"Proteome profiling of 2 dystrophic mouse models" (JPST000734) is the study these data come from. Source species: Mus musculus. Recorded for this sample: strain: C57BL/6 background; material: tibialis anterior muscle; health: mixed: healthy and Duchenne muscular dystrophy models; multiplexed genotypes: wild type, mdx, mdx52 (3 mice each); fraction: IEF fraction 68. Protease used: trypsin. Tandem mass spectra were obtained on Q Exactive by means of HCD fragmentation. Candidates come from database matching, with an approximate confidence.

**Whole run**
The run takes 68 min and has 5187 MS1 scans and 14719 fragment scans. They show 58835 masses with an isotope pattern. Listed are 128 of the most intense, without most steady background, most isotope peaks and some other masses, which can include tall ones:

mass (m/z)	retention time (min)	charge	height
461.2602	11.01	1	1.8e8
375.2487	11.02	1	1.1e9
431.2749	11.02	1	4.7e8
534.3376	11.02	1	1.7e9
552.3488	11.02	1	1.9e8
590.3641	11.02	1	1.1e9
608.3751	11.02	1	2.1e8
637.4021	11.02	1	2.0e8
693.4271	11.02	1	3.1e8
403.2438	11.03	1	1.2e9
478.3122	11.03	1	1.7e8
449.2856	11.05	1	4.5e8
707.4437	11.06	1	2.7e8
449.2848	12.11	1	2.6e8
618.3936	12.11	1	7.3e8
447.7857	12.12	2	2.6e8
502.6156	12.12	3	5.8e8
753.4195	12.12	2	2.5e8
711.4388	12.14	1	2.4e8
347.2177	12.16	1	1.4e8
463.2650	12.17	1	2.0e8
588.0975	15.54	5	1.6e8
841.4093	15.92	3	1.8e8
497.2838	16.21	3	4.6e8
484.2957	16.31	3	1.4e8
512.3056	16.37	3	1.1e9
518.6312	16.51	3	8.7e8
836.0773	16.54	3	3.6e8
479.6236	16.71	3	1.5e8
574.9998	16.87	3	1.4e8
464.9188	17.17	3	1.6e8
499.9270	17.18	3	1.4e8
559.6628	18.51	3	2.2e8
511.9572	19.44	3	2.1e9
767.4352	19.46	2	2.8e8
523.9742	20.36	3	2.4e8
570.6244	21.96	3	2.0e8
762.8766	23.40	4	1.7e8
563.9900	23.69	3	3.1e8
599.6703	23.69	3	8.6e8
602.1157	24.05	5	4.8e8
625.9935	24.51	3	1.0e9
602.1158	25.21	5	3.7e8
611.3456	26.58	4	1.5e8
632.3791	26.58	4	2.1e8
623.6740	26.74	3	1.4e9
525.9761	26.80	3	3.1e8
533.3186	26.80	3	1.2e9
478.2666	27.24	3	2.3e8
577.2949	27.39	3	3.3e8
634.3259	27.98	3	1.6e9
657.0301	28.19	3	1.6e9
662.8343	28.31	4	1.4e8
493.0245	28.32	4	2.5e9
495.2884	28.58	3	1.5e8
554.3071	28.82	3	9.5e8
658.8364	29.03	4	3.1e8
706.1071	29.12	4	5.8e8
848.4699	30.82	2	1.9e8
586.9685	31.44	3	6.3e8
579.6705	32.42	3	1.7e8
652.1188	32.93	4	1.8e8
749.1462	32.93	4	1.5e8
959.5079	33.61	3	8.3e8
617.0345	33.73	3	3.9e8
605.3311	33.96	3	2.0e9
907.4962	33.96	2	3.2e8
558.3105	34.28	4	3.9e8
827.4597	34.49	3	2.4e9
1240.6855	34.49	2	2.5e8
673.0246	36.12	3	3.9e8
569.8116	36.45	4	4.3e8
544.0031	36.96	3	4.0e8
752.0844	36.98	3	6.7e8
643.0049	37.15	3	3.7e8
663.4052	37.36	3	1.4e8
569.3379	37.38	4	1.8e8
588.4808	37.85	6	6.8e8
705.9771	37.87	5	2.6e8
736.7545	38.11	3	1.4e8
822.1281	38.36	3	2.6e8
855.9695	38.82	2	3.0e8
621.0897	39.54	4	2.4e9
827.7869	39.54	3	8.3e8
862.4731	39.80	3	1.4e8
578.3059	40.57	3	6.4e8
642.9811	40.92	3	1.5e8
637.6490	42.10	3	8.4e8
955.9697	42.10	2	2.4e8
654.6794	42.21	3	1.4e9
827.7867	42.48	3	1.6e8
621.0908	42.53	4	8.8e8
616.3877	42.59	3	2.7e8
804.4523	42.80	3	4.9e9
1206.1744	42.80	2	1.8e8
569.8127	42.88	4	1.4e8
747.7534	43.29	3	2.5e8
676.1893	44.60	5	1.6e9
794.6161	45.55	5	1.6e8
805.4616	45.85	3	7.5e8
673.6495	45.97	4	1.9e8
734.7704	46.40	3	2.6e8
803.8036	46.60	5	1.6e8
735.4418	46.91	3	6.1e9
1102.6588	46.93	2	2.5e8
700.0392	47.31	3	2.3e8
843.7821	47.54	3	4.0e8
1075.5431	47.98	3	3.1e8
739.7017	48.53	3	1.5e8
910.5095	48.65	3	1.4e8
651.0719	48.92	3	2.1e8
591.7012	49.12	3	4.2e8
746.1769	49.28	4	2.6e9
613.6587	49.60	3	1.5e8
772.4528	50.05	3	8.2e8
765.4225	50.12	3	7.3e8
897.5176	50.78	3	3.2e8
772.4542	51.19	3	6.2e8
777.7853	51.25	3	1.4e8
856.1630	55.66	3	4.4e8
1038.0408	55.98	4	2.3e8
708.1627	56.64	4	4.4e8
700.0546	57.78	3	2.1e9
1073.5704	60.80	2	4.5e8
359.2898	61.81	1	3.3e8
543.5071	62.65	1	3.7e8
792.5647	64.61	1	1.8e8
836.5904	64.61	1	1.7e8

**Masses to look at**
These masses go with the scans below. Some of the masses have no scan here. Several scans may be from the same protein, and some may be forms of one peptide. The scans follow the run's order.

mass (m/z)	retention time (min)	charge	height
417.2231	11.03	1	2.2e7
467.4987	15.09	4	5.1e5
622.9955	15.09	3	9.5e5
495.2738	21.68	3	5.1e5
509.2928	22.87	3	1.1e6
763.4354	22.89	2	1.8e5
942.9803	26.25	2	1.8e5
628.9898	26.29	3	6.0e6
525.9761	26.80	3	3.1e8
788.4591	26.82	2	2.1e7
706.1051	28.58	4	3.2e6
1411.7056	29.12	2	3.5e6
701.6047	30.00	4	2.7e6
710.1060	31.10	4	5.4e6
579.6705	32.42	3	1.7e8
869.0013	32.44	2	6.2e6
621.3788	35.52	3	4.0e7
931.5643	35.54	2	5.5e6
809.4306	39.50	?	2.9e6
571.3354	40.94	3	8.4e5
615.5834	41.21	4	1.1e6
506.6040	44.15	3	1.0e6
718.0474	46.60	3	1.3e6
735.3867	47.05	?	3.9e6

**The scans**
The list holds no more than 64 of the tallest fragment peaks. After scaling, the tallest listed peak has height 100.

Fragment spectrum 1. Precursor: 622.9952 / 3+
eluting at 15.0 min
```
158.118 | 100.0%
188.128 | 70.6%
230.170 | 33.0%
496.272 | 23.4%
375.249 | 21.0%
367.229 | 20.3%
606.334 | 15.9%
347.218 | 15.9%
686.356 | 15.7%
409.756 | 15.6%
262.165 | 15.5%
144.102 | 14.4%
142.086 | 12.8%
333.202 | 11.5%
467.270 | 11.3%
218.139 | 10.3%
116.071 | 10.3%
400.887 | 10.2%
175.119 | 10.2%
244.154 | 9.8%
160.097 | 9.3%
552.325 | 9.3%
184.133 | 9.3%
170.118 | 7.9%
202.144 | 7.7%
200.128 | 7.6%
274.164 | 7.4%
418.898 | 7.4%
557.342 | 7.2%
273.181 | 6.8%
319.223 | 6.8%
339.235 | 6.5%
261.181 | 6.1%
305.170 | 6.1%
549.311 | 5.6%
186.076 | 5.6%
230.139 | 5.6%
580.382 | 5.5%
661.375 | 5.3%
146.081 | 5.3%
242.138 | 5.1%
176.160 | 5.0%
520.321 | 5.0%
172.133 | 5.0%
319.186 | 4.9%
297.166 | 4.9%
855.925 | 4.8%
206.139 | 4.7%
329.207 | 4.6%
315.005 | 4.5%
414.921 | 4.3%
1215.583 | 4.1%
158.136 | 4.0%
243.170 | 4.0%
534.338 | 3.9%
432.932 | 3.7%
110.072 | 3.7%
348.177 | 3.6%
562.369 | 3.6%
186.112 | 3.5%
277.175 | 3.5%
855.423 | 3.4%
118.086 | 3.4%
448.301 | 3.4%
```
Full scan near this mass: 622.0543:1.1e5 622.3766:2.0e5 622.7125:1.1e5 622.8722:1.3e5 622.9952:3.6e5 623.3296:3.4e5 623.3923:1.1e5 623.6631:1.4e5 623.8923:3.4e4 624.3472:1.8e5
Proposed peptides:
* [+229.1629]-HEPPEDDK[+229.1629]ASQR, almost certain, 99%
Protein: Calsequestrin-1 (Casq1, O09165)
Explained peaks: 110.072 = imm. H | 175.119 = y1 | 230.170 = whole tag | 297.166 = b3^2 | 339.235 = a1 | 367.229 = b1 | 409.756 = y5^2 | 467.270 = y6^2 | 496.272 = b2 | 686.356 = y10^2

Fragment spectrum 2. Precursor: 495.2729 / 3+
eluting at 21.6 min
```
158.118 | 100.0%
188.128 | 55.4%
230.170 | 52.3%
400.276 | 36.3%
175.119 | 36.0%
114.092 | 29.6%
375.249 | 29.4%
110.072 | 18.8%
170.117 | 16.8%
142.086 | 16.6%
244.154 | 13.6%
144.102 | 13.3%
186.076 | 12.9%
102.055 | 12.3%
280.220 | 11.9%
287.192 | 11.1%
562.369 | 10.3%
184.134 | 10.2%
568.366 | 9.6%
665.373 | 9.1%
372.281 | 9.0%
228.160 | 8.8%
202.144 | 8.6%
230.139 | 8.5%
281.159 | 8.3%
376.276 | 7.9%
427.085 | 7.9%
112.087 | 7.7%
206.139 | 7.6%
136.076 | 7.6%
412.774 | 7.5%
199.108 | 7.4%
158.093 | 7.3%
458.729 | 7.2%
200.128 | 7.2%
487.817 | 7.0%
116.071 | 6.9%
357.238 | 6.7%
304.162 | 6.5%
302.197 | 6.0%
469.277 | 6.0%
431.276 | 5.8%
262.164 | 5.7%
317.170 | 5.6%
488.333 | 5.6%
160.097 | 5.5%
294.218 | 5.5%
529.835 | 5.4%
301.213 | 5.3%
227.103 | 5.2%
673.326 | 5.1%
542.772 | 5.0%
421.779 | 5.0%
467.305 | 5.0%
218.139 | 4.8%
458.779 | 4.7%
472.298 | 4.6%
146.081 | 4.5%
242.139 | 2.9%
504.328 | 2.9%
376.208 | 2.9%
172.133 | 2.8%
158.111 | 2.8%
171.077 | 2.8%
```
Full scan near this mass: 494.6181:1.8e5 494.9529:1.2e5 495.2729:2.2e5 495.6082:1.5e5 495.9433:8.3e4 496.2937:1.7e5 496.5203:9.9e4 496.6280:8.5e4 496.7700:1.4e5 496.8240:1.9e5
Proposed peptides:
* [+229.1629]-GIPAPEEERTR, about even, 45%
Protein: Activator of 90 kDa heat shock protein ATPase homolog 1 (Ahsa1, Q8BK64), if the peptide is right
Explained peaks: 102.055 = imm. E | 112.087 = imm. R-17 | 158.093 = y1-17 | 175.119 = y1 | 230.170 = whole tag | 281.159 = y4^2 | 287.192 = b1 | 372.281 = a2 | 400.276 = b2 | 458.729 = y7^2 | 542.772 = y9^2 | 568.366 = b4 | 673.326 = y5-17

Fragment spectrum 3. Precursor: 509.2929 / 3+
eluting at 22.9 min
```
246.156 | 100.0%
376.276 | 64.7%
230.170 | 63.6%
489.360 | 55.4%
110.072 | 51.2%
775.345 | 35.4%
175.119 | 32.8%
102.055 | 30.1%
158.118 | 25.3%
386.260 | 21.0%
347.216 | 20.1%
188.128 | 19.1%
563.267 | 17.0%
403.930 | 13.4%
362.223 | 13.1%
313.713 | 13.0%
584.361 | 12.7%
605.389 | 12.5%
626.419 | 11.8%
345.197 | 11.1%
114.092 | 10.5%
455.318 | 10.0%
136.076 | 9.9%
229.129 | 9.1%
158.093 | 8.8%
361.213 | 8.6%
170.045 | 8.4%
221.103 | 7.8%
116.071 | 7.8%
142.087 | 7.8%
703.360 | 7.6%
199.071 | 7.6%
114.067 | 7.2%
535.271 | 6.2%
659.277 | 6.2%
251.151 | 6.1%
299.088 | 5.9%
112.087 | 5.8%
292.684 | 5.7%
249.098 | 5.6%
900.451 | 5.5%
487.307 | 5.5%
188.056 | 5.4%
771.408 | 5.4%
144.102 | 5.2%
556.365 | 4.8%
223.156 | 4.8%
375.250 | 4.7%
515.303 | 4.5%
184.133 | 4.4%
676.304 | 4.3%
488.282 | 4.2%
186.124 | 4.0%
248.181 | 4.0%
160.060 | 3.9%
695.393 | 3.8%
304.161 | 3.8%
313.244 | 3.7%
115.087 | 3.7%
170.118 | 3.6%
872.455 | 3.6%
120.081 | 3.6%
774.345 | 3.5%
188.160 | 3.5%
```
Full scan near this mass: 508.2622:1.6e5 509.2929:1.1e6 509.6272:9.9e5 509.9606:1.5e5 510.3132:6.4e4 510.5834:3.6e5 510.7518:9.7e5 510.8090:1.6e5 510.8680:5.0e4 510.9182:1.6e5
Proposed peptides:
* [+229.1629]-SEPK[+100.0160]EHLK[+229.1629], highly likely, 90%
Protein: Glycogen debranching enzyme (Agl, F8VPN4)
Explained peaks: 102.055 = imm. E | 110.072 = imm. H | 230.170 = whole tag | 313.713 = y3^2 | 376.276 = y1 | 489.360 = y2 | 515.303 = a3 | 626.419 = y3 | 771.408 = b4 | 872.455 = a5 | 900.451 = b5

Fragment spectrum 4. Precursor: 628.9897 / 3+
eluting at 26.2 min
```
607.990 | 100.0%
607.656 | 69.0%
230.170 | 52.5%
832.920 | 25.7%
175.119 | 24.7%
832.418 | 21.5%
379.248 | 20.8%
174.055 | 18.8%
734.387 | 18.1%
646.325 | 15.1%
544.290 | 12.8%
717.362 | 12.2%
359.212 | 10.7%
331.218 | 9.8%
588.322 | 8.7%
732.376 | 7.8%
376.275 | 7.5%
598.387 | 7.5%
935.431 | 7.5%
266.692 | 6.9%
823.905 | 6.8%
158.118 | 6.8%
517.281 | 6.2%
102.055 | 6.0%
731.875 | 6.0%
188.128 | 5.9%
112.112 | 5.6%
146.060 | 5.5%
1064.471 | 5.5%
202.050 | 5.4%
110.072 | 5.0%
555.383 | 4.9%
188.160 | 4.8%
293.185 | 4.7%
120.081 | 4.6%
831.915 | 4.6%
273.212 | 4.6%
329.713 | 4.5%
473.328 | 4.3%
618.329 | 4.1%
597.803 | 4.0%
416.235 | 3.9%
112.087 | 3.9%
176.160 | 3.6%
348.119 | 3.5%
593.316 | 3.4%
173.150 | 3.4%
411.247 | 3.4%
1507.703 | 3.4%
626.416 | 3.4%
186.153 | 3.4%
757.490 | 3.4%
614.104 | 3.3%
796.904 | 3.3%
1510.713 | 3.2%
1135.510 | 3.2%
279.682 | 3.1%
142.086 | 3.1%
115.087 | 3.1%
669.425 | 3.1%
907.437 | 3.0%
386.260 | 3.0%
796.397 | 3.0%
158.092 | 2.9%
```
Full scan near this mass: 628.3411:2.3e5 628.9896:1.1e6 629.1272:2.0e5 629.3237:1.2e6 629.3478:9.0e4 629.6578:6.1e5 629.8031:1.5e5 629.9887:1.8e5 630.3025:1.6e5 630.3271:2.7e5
Proposed peptides:
* [+229.1629]-EGTEAW[+31.9898]EAAM[+15.9949]K[+229.1629]R, highly likely, 90%
Protein: Cytoplasmic dynein 1 heavy chain 1 (Dync1h1, Q9JHU4)
Explained peaks: 102.055 = imm. E | 112.087 = imm. R-17 | 158.092 = y1-17 | 175.119 = y1 | 230.170 = whole tag | 266.692 = y2^2 | 331.218 = a1 | 359.212 = b1 | 379.248 = y5-64^2 | 411.247 = y5^2 | 416.235 = b2 | 517.281 = b3 | 607.656 = p-64^3 | 607.990 = p-64^3 isotope | 618.329 = a4 | 646.325 = b4 | 717.362 = b5 | 757.490 = y5-64 | 907.437 = a6 | 935.431 = b6 | 1064.471 = b7 | 1135.510 = b8

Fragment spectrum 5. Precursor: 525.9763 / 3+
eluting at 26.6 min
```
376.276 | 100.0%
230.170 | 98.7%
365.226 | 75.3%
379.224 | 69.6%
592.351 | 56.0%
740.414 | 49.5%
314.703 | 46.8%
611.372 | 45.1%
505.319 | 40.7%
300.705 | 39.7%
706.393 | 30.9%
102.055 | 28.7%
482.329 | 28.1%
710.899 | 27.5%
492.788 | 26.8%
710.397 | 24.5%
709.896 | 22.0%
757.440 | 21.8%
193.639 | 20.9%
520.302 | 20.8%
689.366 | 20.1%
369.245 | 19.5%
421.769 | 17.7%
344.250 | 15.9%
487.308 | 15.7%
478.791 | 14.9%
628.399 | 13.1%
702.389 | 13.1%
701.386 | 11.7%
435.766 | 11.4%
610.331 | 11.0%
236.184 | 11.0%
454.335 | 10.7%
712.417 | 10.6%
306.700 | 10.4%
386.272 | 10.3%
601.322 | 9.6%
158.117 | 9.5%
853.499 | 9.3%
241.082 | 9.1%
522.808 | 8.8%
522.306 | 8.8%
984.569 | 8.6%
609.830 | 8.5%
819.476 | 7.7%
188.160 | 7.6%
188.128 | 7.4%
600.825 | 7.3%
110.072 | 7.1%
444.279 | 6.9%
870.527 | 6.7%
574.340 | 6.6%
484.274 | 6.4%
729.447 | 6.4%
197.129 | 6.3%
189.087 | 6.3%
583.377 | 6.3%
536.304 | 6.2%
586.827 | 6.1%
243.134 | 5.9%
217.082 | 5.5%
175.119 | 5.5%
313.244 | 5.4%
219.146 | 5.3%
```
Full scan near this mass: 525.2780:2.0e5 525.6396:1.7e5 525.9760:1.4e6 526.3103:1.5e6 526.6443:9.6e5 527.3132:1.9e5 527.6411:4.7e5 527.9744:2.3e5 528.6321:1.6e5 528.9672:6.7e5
Proposed peptides:
* [+229.1629]-RLEELNSEK[+229.1629], almost certain, 99%
Protein: Glycogen debranching enzyme (Agl, F8VPN4)
Explained peaks: 102.055 = imm. E | 189.087 = internal-SE-28 | 193.639 = b1^2 | 217.082 = internal-SE | 230.170 = whole tag | 243.134 = internal-LE | 314.703 = b3^2 | 376.276 = y1 | 379.224 = b4^2 | 386.272 = b1 | 435.766 = b5^2 | 482.329 = b2-17 | 484.274 = b6-17^2 | 487.308 = y2-18 | 492.788 = b6^2 | 505.319 = y2 | 520.302 = p-17^3 | 536.304 = b7^2 | 574.340 = y3-18 | 586.827 = y8-18^2 | 592.351 = y3 | 600.825 = b8^2 | 601.322 = b8^2 isotope | 611.372 = b3-17 | 628.399 = b3 | 689.366 = y4-17 | 706.393 = y4 | 729.447 = a4 | 740.414 = b4-17 | 757.440 = b4 | 819.476 = y5 | 853.499 = b5-17 | 870.527 = b5 | 984.569 = b6

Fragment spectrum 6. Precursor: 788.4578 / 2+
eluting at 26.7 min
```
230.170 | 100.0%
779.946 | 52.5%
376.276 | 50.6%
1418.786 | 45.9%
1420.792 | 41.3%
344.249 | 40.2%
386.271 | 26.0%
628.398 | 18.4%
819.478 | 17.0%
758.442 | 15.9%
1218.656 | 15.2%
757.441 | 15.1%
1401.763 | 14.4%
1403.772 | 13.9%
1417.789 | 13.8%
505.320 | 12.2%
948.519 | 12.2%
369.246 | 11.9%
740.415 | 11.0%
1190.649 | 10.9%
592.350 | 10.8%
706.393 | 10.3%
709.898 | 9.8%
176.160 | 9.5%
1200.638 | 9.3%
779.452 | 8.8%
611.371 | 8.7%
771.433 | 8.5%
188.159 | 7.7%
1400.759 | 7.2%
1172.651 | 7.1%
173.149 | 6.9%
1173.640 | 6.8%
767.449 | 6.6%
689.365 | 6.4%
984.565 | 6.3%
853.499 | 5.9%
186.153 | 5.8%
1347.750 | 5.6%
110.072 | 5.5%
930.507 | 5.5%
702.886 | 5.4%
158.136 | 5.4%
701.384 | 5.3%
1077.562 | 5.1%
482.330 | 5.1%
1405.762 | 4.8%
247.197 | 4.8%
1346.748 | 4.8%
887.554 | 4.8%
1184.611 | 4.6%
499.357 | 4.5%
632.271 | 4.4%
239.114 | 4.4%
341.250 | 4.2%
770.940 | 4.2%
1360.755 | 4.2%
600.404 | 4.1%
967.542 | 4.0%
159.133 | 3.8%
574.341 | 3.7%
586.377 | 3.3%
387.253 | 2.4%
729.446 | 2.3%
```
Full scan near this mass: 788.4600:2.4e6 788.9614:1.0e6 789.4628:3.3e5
Same neutral mass as scan 5, in a different charge state and at about the same time. Shared peaks include scan 5's b3, b4, b6, y1, y2, y3, y4 and y5.
Proposed peptides:
* [+229.1629]-RLEELNSEK[+229.1629], almost certain, 99%
Protein: Glycogen debranching enzyme (Agl, F8VPN4)
Explained peaks: 230.170 = whole tag | 376.276 = y1 | 386.271 = b1 | 482.330 = b2-17 | 499.357 = b2 | 505.320 = y2 | 574.341 = y3-18 | 592.350 = y3 | 600.404 = a3 | 611.371 = b3-17 | 628.398 = b3 | 689.365 = y4-17 | 706.393 = y4 | 729.446 = a4 | 740.415 = b4-17 | 757.441 = b4 | 779.452 = p-18^2 | 779.946 = p-17^2 | 819.478 = y5 | 853.499 = b5-17 | 930.507 = y6-18 | 948.519 = y6 | 967.542 = b6-17 | 984.565 = b6 | 1077.562 = y7 | 1172.651 = a8 | 1190.649 = y8 | 1200.638 = b8

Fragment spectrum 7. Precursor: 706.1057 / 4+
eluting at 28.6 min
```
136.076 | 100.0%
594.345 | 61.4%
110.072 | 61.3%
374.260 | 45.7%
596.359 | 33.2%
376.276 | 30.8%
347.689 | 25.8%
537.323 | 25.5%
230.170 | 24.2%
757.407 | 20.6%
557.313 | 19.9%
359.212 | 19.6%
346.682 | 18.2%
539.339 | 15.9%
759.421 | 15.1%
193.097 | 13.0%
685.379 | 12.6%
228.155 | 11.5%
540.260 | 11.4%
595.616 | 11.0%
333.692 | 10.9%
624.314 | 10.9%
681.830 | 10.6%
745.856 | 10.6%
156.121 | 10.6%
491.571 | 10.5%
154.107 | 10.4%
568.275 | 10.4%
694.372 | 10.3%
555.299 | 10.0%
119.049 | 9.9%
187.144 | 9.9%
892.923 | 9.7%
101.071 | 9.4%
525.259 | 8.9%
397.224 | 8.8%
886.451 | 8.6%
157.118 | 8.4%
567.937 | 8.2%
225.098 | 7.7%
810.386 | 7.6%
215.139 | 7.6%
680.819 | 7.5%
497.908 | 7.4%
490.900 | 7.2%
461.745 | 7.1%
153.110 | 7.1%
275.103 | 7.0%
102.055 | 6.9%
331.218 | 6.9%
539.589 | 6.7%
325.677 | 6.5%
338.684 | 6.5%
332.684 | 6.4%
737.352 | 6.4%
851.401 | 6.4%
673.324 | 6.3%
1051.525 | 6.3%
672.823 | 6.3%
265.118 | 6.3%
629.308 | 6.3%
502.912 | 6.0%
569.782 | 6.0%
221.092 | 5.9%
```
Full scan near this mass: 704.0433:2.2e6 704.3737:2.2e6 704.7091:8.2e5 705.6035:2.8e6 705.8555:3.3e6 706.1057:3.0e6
Proposed peptides:
* [+229.1629]-EPTHVEESHSQQTTLEYGYK[+229.1629], almost certain, 99%
Protein: Titin (Ttn, A2ASS6)
Explained peaks: 101.071 = imm. Q | 102.055 = imm. E | 110.072 = imm. H | 136.076 = imm. Y | 187.144 = internal-TL-28 | 193.097 = internal-YG-28 | 215.139 = internal-TL | 221.092 = internal-YG | 225.098 = internal-SH | 230.170 = whole tag | 331.218 = a1 | 338.684 = b4-18^2 | 347.689 = b4^2 | 359.212 = b1 | 376.276 = y1 | 397.224 = b5^2 | 461.745 = b6^2 | 539.339 = y2 | 540.260 = b12^3 | 557.313 = b3 | 569.782 = b8^2 | 596.359 = y3 | 629.308 = b9-18^2 | 672.823 = b10-18^2 | 673.324 = b10-18^2 isotope | 681.830 = b10^2 | 694.372 = b4 | 745.856 = b11^2 | 759.421 = y4 | 851.401 = b13-18^2 | 1051.525 = b7

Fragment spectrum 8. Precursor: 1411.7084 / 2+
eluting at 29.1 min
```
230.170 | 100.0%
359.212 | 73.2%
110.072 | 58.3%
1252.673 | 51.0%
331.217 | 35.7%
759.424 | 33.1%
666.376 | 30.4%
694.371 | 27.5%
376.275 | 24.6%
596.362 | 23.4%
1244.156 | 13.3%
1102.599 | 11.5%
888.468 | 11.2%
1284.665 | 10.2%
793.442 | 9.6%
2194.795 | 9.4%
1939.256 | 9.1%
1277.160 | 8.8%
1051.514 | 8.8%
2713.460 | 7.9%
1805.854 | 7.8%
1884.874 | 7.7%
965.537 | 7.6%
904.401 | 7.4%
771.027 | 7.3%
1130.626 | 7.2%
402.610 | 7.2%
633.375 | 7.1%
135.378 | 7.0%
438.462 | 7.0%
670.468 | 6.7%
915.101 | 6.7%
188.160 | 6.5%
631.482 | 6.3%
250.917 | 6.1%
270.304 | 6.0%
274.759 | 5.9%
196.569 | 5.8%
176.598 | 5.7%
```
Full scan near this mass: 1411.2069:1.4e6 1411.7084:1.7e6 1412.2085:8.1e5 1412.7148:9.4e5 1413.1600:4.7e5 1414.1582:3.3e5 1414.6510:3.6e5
Proposed peptides:
* [+229.1629]-EPTHVEESHSQQTTLEYGYK[+229.1629] selected as M+1, highly likely, 90%
Protein: Titin (Ttn, A2ASS6)
Explained peaks: 110.072 = imm. H | 230.170 = whole tag | 331.217 = a1 | 359.212 = b1 | 376.275 = y1 | 596.362 = y3 | 666.376 = a4 | 694.371 = b4 | 759.424 = y4 | 793.442 = b5 | 888.468 = y5 | 1102.599 = y7

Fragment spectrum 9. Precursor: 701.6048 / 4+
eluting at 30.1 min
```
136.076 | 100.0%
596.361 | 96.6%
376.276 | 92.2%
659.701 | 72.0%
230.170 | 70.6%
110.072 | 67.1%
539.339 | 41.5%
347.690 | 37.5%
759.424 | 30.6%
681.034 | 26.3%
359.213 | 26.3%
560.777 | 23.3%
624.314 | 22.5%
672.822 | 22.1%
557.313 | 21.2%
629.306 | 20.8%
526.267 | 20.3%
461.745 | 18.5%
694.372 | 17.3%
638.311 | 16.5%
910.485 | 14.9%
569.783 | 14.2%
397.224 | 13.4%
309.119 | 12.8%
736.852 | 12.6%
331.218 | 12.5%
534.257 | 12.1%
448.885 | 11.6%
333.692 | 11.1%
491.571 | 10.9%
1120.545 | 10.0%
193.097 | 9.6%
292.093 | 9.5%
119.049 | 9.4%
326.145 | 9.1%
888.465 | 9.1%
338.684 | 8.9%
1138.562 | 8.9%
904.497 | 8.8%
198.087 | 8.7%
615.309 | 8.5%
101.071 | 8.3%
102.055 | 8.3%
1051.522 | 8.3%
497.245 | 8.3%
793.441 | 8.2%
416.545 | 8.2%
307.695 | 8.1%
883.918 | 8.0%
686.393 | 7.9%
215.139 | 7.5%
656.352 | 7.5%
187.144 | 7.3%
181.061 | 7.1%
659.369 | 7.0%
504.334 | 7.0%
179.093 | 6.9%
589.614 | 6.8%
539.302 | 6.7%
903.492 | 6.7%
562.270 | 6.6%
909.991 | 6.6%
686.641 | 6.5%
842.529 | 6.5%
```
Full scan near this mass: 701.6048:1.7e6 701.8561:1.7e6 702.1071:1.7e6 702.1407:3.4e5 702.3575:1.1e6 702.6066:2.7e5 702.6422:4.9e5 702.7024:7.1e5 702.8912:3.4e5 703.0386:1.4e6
Against scan 7, the neutral mass is about 18.00 Da lighter. Shared peaks include that scan's b5^2, b6^2, b7, b8^2, y1, y2, y3 and y4. Shifted by that mass, divided by the ion's charge: scan 7's b10^2 to 672.822, b11^2 to 736.852, b12^3 to 534.257.
Proposed peptides:
* [+229.1629]-EPTHVEESHS[-18.0106]QQTTLEYGYK[+229.1629], more likely than not, 75%
* [+229.1629]-EPTHVEES[-18.0106]HSQQTTLEYGYK[+229.1629], less likely, 15%
The doubt is over which residue is modified.
Protein: Titin (Ttn, A2ASS6)
Explained peaks under the best match: 101.071 = imm. Q | 102.055 = imm. E | 110.072 = imm. H | 136.076 = imm. Y | 187.144 = internal-TL-28 | 198.087 = internal-S[-18.0106]Q | 215.139 = internal-TL | 230.170 = whole tag | 326.145 = internal-S[-18.0106]QQ | 331.218 = a1 | 338.684 = b4-18^2 | 347.690 = b4^2 | 359.213 = b1 | 376.276 = y1 | 397.224 = b5^2 | 448.885 = b10^3 | 461.745 = b6^2 | 491.571 = b11^3 | 526.267 = b7^2 | 534.257 = b12^3 | 539.302 = b3-18 | 539.339 = y2 | 557.313 = b3 | 560.777 = b8-18^2 | 569.783 = b8^2 | 596.361 = y3 | 629.306 = b9-18^2 | 638.311 = b9^2 | 672.822 = b10^2 | 694.372 = b4 | 736.852 = b11^2 | 759.424 = y4 | 793.441 = b5 | 888.465 = y5 | 1051.522 = b7 | 1120.545 = b8-18 | 1138.562 = b8

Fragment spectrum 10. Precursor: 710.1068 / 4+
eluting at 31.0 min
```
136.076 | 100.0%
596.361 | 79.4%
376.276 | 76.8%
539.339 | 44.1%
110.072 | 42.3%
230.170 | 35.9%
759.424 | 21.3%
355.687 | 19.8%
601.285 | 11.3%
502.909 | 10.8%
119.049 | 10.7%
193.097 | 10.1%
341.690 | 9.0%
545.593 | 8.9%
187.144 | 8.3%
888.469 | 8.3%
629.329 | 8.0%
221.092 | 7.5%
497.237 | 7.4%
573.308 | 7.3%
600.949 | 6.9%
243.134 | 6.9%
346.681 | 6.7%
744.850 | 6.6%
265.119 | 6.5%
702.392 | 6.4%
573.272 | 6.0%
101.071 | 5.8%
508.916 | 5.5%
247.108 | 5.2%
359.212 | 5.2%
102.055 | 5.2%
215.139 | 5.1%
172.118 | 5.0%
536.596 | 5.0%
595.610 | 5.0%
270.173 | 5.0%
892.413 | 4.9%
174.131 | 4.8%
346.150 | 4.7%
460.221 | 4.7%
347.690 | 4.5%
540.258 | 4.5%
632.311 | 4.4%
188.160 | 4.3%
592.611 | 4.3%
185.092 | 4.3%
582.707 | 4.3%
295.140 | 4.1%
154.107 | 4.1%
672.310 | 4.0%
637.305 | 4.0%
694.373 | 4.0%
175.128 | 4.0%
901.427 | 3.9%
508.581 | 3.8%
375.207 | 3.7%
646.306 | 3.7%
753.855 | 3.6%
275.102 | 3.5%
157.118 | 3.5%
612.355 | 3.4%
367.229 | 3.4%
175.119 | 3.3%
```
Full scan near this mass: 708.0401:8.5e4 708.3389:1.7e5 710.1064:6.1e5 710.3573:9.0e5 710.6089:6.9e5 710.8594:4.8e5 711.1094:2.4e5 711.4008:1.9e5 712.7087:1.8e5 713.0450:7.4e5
Compared with scan 7, the neutral mass is about 16.00 Da heavier. Recurring here: that scan's b1, y1, y2, y3 and y4. Moved by the same mass, divided by the ion's charge: scan 7's b3 to 573.308, b4^2 to 355.687, b11^2 to 753.855, b12^3 to 545.593.
Proposed peptides:
* [+229.1629]-EP[+15.9949]THVEESHSQQTTLEYGYK[+229.1629], about even, 60%
* [+229.1629]-EPTHVEESH[+15.9949]SQQTTLEYGYK[+229.1629], less likely, 5%
The doubt is over which residue is modified.
Protein: Titin (Ttn, A2ASS6), if the peptide is right
Explained peaks under the best match: 101.071 = imm. Q | 102.055 = imm. E | 110.072 = imm. H | 136.076 = imm. Y | 187.144 = internal-TL-28 | 193.097 = internal-YG-28 | 215.139 = internal-TL | 221.092 = internal-YG | 230.170 = whole tag | 243.134 = internal-LE | 270.173 = y2^2 | 346.681 = b4-18^2 | 355.687 = b4^2 | 359.212 = b1 | 376.276 = y1 | 460.221 = b10^3 | 502.909 = b11^3 | 539.339 = y2 | 545.593 = b12^3 | 573.308 = b3 | 596.361 = y3 | 637.305 = b9-18^2 | 646.306 = b9^2 | 744.850 = b11-18^2 | 753.855 = b11^2 | 759.424 = y4 | 888.469 = y5

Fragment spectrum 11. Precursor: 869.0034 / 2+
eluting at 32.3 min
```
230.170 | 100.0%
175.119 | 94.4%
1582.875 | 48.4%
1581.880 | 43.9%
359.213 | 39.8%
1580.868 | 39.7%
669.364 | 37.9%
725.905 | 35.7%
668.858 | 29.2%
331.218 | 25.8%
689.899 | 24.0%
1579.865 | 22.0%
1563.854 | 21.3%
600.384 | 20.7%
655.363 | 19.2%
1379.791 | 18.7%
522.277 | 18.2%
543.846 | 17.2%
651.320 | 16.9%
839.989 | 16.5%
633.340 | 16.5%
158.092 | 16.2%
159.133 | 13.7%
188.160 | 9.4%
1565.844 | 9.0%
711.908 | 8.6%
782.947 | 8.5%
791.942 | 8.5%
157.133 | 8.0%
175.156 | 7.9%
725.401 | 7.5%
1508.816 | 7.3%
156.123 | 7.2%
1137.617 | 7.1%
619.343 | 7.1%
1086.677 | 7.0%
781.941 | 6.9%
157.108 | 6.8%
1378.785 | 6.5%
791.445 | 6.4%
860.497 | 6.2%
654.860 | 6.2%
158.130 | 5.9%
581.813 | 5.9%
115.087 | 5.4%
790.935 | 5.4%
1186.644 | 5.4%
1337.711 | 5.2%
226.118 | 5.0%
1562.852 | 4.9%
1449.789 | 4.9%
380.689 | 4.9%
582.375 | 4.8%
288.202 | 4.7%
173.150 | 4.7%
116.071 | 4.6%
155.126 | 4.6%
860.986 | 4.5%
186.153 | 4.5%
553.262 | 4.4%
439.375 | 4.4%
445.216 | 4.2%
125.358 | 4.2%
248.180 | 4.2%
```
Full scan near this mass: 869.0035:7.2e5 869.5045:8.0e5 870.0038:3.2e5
Proposed peptides:
* [+229.1629]-EYEK[+229.1629]EQALIR, almost certain, 99%
Protein: Titin (Ttn, A2ASS6)
Explained peaks: 157.108 = y1-18 | 158.092 = y1-17 | 175.119 = y1 | 230.170 = whole tag | 288.202 = y2 | 331.218 = a1 | 359.213 = b1 | 522.277 = b2 | 543.846 = y7^2 | 600.384 = y5 | 633.340 = b6^2 | 651.320 = b3 | 668.858 = b7^2 | 669.364 = b7^2 isotope | 689.899 = y9^2 | 725.401 = b8^2 | 781.941 = b9^2 | 860.497 = p-17^2 | 1086.677 = y7 | 1137.617 = b5 | 1378.785 = y9 | 1449.789 = b8 | 1562.852 = b9

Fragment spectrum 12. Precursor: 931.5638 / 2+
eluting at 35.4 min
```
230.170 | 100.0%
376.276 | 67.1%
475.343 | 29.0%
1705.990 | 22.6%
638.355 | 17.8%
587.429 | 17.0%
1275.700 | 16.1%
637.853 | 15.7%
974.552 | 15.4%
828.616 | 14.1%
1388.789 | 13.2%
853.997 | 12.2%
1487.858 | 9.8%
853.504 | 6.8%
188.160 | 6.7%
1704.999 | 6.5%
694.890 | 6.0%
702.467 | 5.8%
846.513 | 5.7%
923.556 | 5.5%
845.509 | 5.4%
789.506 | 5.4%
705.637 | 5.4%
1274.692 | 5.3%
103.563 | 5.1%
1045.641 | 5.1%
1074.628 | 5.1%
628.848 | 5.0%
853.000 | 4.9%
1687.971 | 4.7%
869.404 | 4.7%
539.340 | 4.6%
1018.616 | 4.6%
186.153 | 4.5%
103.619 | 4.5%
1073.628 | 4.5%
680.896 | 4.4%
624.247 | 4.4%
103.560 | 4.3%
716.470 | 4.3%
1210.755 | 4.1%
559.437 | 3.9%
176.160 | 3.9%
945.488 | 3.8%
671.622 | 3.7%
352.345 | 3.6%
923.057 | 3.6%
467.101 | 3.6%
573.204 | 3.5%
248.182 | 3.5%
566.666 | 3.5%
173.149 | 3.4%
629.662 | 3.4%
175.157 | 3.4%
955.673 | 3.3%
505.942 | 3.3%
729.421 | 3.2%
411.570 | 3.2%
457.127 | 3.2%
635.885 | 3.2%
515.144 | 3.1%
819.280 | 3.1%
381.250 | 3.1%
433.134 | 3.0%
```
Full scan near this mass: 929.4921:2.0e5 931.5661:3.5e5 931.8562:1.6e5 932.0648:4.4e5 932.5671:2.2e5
Proposed peptides:
* [+229.1629]-K[+229.1629]EEEVSNLVK[+229.1629], almost certain, 99%
Protein: Peroxisomal trans-2-enoyl-CoA reductase (Pecr, Q99MZ7)
Explained peaks: 230.170 = whole tag | 376.276 = y1 | 475.343 = y2 | 559.437 = a1 | 587.429 = b1 | 628.848 = b7-18^2 | 637.853 = b7^2 | 638.355 = y9^2 | 702.467 = y4 | 716.470 = b2 | 789.506 = y5 | 845.509 = b3 | 846.513 = b3 isotope | 923.057 = p-17^2 | 923.556 = p-17^2 isotope | 974.552 = b4 | 1073.628 = b5 | 1074.628 = b5 isotope | 1274.692 = b7 | 1275.700 = y9

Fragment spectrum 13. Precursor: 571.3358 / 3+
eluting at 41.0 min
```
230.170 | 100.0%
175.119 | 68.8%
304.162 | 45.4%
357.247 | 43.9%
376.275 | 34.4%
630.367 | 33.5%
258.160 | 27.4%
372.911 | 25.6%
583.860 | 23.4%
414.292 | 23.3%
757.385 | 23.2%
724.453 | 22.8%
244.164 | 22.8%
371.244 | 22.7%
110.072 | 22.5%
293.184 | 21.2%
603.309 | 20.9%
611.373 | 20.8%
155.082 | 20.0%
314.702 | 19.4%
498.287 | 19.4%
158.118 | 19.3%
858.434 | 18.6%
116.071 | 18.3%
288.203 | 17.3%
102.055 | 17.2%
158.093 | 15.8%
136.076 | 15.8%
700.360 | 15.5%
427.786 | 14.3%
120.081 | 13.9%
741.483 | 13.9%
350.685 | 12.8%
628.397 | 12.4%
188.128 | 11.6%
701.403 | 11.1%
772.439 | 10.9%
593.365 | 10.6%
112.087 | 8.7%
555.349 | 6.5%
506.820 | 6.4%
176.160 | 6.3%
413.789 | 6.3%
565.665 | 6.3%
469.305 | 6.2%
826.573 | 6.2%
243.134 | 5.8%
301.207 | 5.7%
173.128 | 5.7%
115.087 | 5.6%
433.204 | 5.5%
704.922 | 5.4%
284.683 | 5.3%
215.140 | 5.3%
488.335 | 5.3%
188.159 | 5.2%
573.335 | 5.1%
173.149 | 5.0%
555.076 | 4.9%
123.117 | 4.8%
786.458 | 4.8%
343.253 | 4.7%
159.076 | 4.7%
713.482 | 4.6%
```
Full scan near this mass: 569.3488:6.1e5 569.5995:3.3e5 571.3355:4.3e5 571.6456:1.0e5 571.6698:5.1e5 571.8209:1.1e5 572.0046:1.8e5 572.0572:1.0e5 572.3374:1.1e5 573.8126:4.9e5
Proposed peptides:
* [+229.1629]-RELLLTGPGLEER, almost certain, 99%
Protein: Leucine-rich repeat-containing protein 47 (Lrrc47, Q505F5)
Explained peaks: 102.055 = imm. E | 112.087 = imm. R-17 | 155.082 = internal-GP | 158.093 = y1-17 | 159.076 = internal-TG | 175.119 = y1 | 215.140 = internal-LT | 230.170 = whole tag | 243.134 = internal-EL | 258.160 = b2^2 | 304.162 = y2 | 314.702 = b3^2 | 350.685 = y6^2 | 371.244 = b4^2 | 427.786 = b5^2 | 433.204 = y3 | 469.305 = b6-18^2 | 498.287 = b2-17 | 506.820 = b7^2 | 555.349 = b8^2 | 565.665 = p-17^3 | 583.860 = b9^2 | 603.309 = y5 | 611.373 = b3-17 | 628.397 = b3 | 700.360 = y6 | 704.922 = b11^2 | 713.482 = a4 | 724.453 = b4-17 | 741.483 = b4 | 757.385 = y7 | 858.434 = y8

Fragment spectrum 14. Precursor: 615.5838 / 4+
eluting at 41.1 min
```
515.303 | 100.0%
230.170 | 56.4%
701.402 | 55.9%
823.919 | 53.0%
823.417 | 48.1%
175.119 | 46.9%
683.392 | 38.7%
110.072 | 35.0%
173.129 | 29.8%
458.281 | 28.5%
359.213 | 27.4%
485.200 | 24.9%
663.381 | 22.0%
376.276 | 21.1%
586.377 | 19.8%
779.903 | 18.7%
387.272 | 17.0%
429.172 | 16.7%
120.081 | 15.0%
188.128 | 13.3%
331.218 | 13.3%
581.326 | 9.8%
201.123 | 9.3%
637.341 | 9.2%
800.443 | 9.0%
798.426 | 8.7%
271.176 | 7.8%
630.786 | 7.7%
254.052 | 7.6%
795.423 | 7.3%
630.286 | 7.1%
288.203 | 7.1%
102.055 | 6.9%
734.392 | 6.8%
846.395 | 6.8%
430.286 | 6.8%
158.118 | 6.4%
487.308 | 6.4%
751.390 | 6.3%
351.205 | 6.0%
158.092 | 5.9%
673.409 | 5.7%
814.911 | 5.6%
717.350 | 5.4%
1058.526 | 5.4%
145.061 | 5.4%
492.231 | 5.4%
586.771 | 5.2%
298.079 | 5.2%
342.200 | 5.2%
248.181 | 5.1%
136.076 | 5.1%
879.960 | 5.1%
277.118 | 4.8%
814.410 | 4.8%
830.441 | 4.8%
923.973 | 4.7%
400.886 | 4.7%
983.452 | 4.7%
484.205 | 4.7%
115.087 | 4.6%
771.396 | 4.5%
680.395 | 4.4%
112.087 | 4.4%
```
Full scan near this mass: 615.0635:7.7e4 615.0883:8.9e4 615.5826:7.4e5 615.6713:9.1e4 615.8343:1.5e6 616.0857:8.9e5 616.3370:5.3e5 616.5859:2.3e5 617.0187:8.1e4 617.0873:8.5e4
Proposed peptides:
* [+229.1629]-EVGVSISGSTVREEHFEVLR, almost certain, 99%
Protein: Titin (Ttn, A2ASS6)
Explained peaks: 102.055 = imm. E | 110.072 = imm. H | 112.087 = imm. R-17 | 120.081 = imm. F | 145.061 = internal-SG | 158.092 = y1-17 | 173.129 = internal-SI-28 | 175.119 = y1 | 201.123 = internal-SI | 230.170 = whole tag | 271.176 = y2-17 | 277.118 = internal-FE | 288.203 = y2 | 331.218 = a1 | 342.200 = internal-EVL | 359.213 = b1 | 387.272 = y3 | 430.286 = a2 | 458.281 = b2 | 487.308 = a3 | 515.303 = b3 | 663.381 = y5 | 673.409 = a5 | 683.392 = b5-18 | 701.402 = b5 | 751.390 = y12^2 | 771.396 = y13-17^2 | 779.903 = y13^2 | 800.443 = y6 | 814.410 = y14-18^2 | 814.911 = y14-17^2 | 823.417 = y14^2 | 823.919 = y14^2 isotope | 830.441 = b14^2 | 879.960 = y15^2 | 1058.526 = y8

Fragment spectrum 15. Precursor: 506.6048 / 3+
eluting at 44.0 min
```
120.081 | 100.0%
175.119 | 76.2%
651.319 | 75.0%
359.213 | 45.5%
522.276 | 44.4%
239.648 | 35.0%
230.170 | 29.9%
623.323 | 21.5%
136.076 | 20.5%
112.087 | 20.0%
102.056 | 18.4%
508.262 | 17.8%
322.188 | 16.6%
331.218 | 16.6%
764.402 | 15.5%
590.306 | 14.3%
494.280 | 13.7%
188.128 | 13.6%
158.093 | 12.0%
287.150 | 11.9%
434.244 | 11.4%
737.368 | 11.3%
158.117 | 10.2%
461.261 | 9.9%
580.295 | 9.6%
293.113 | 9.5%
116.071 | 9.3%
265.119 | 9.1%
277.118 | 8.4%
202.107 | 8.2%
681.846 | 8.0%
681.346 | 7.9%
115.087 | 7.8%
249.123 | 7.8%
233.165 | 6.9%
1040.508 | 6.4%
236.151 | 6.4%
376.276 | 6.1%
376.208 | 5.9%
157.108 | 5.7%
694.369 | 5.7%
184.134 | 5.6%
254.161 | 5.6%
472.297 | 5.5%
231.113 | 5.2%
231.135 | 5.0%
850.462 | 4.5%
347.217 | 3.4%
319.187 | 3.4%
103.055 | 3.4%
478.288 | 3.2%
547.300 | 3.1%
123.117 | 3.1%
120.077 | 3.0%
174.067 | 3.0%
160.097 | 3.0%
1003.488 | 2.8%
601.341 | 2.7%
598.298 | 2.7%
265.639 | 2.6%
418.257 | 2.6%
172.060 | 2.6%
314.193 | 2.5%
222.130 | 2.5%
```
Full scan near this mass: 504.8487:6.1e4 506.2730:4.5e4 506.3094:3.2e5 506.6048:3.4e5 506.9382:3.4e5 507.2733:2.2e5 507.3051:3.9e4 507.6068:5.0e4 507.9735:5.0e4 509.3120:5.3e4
Proposed peptides:
* [+229.1629]-EYELFEFRR, almost certain, 99%
Protein: Vacuolar protein sorting-associated protein 45 (Vps45, P97390)
Explained peaks: 102.056 = imm. E | 112.087 = imm. R-17 | 120.081 = imm. F | 136.076 = imm. Y | 157.108 = y1-18 | 158.093 = y1-17 | 175.119 = y1 | 230.170 = whole tag | 231.135 = y3-17^2 | 239.648 = y3^2 | 249.123 = internal-FE-28 | 265.119 = internal-YE-28 | 277.118 = internal-FE | 293.113 = internal-YE | 314.193 = y2-17 | 331.218 = y2 | 359.213 = b1 | 434.244 = y6^2 | 461.261 = y3-17 | 478.288 = y3 | 494.280 = a2 | 522.276 = b2 | 580.295 = y8^2 | 590.306 = y4-17 | 623.323 = a3 | 651.319 = b3 | 737.368 = y5-17 | 764.402 = b4 | 850.462 = y6-17 | 1040.508 = b6

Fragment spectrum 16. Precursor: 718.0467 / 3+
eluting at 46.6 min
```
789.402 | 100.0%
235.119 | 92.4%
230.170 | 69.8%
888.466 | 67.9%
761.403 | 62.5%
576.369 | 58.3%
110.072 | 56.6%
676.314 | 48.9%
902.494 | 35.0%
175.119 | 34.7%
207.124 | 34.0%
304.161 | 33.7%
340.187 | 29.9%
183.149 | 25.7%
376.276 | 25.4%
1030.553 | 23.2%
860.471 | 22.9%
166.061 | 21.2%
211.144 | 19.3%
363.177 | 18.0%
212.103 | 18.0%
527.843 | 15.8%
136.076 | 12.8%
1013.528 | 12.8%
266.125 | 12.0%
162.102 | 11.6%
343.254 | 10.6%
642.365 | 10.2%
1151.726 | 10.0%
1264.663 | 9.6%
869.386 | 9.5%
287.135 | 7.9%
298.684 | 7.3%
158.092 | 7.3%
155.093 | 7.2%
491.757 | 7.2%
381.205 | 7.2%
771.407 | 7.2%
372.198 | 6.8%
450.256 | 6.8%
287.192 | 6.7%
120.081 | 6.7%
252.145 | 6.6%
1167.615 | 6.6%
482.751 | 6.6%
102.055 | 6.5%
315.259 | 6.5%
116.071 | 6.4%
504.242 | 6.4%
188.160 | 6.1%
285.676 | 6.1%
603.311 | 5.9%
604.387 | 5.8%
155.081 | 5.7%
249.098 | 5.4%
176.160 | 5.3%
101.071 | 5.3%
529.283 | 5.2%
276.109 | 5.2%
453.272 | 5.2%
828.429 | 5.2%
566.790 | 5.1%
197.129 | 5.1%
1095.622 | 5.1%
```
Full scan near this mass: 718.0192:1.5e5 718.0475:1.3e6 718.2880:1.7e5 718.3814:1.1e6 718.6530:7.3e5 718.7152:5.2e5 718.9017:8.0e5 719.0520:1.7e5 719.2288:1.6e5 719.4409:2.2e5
Proposed peptides:
* [+229.1629]-GYD[-18.0106]ELVPHQISVVAEER, more likely than not, 80%
* [+229.1629]-GYDE[-18.0106]LVPHQISVVAEER, less likely, 10%
The doubt is over which residue is modified.
Protein: Glycogen debranching enzyme (Agl, F8VPN4)
Explained peaks under the best match: 101.071 = imm. Q | 102.055 = imm. E | 110.072 = imm. H | 136.076 = imm. Y | 158.092 = y1-17 | 175.119 = y1 | 197.129 = internal-VP | 207.124 = internal-PH-28 | 230.170 = whole tag | 235.119 = internal-PH | 266.125 = internal-HQ | 287.135 = y2-17 | 287.192 = b1 | 304.161 = y2 | 363.177 = internal-PHQ | 450.256 = b2 | 504.242 = y4 | 603.311 = y5 | 676.314 = b4 | 761.403 = a5 | 771.407 = y7-18 | 789.402 = b5 | 860.471 = b14^2 | 888.466 = b6 | 902.494 = y8 | 1013.528 = y9-17 | 1030.553 = y9 | 1167.615 = y10 | 1264.663 = y11

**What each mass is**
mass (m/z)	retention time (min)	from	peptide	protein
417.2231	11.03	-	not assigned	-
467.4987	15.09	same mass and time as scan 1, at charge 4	[+229.1629]-HEPPEDDK[+229.1629]ASQR	Casq1
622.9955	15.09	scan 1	[+229.1629]-HEPPEDDK[+229.1629]ASQR	Casq1
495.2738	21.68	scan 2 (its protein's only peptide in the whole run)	[+229.1629]-GIPAPEEERTR (only a guess)	Ahsa1, if the peptide is right (rests on one peptide)
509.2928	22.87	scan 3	[+229.1629]-SEPK[+100.0160]EHLK[+229.1629]	Agl
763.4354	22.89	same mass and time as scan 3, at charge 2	[+229.1629]-SEPK[+100.0160]EHLK[+229.1629]	Agl
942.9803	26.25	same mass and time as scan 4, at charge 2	[+229.1629]-EGTEAW[+31.9898]EAAM[+15.9949]K[+229.1629]R	Dync1h1
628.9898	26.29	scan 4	[+229.1629]-EGTEAW[+31.9898]EAAM[+15.9949]K[+229.1629]R	Dync1h1
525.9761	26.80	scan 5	[+229.1629]-RLEELNSEK[+229.1629]	Agl
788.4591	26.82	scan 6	[+229.1629]-RLEELNSEK[+229.1629]	Agl
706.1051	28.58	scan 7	[+229.1629]-EPTHVEESHSQQTTLEYGYK[+229.1629]	Ttn
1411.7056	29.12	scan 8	[+229.1629]-EPTHVEESHSQQTTLEYGYK[+229.1629] selected as M+1	Ttn
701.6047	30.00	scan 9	[+229.1629]-EPTHVEESHS[-18.0106]QQTTLEYGYK[+229.1629] (site uncertain)	Ttn
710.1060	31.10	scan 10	[+229.1629]-EP[+15.9949]THVEESHSQQTTLEYGYK[+229.1629] (uncertain)	Ttn, if the peptide is right
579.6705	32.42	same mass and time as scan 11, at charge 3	[+229.1629]-EYEK[+229.1629]EQALIR	Ttn
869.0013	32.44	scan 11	[+229.1629]-EYEK[+229.1629]EQALIR	Ttn
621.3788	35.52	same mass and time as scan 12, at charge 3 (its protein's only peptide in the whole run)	[+229.1629]-K[+229.1629]EEEVSNLVK[+229.1629]	Pecr (rests on one peptide)
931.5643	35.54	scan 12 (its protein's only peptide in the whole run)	[+229.1629]-K[+229.1629]EEEVSNLVK[+229.1629]	Pecr (rests on one peptide)
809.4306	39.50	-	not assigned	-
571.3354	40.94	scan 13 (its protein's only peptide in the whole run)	[+229.1629]-RELLLTGPGLEER	Lrrc47 (rests on one peptide)
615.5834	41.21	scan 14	[+229.1629]-EVGVSISGSTVREEHFEVLR	Ttn
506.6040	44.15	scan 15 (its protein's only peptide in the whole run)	[+229.1629]-EYELFEFRR	Vps45 (rests on one peptide)
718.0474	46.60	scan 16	[+229.1629]-GYD[-18.0106]ELVPHQISVVAEER (site uncertain)	Agl
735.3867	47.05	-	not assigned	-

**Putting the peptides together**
- Scans 3, 5, 6 and 16: 3 peptides of Glycogen debranching enzyme (Agl, F8VPN4). These scans cover residues 327-334, 377-385 and 659-675 of its 1532 residues.
- Scans 7, 8, 9, 11 and 14: 3 peptides of Titin (Ttn, A2ASS6). These scans cover residues 720-739, 904-923 and 1219-1228 of its 35213 residues. Scan 10 may belong here too.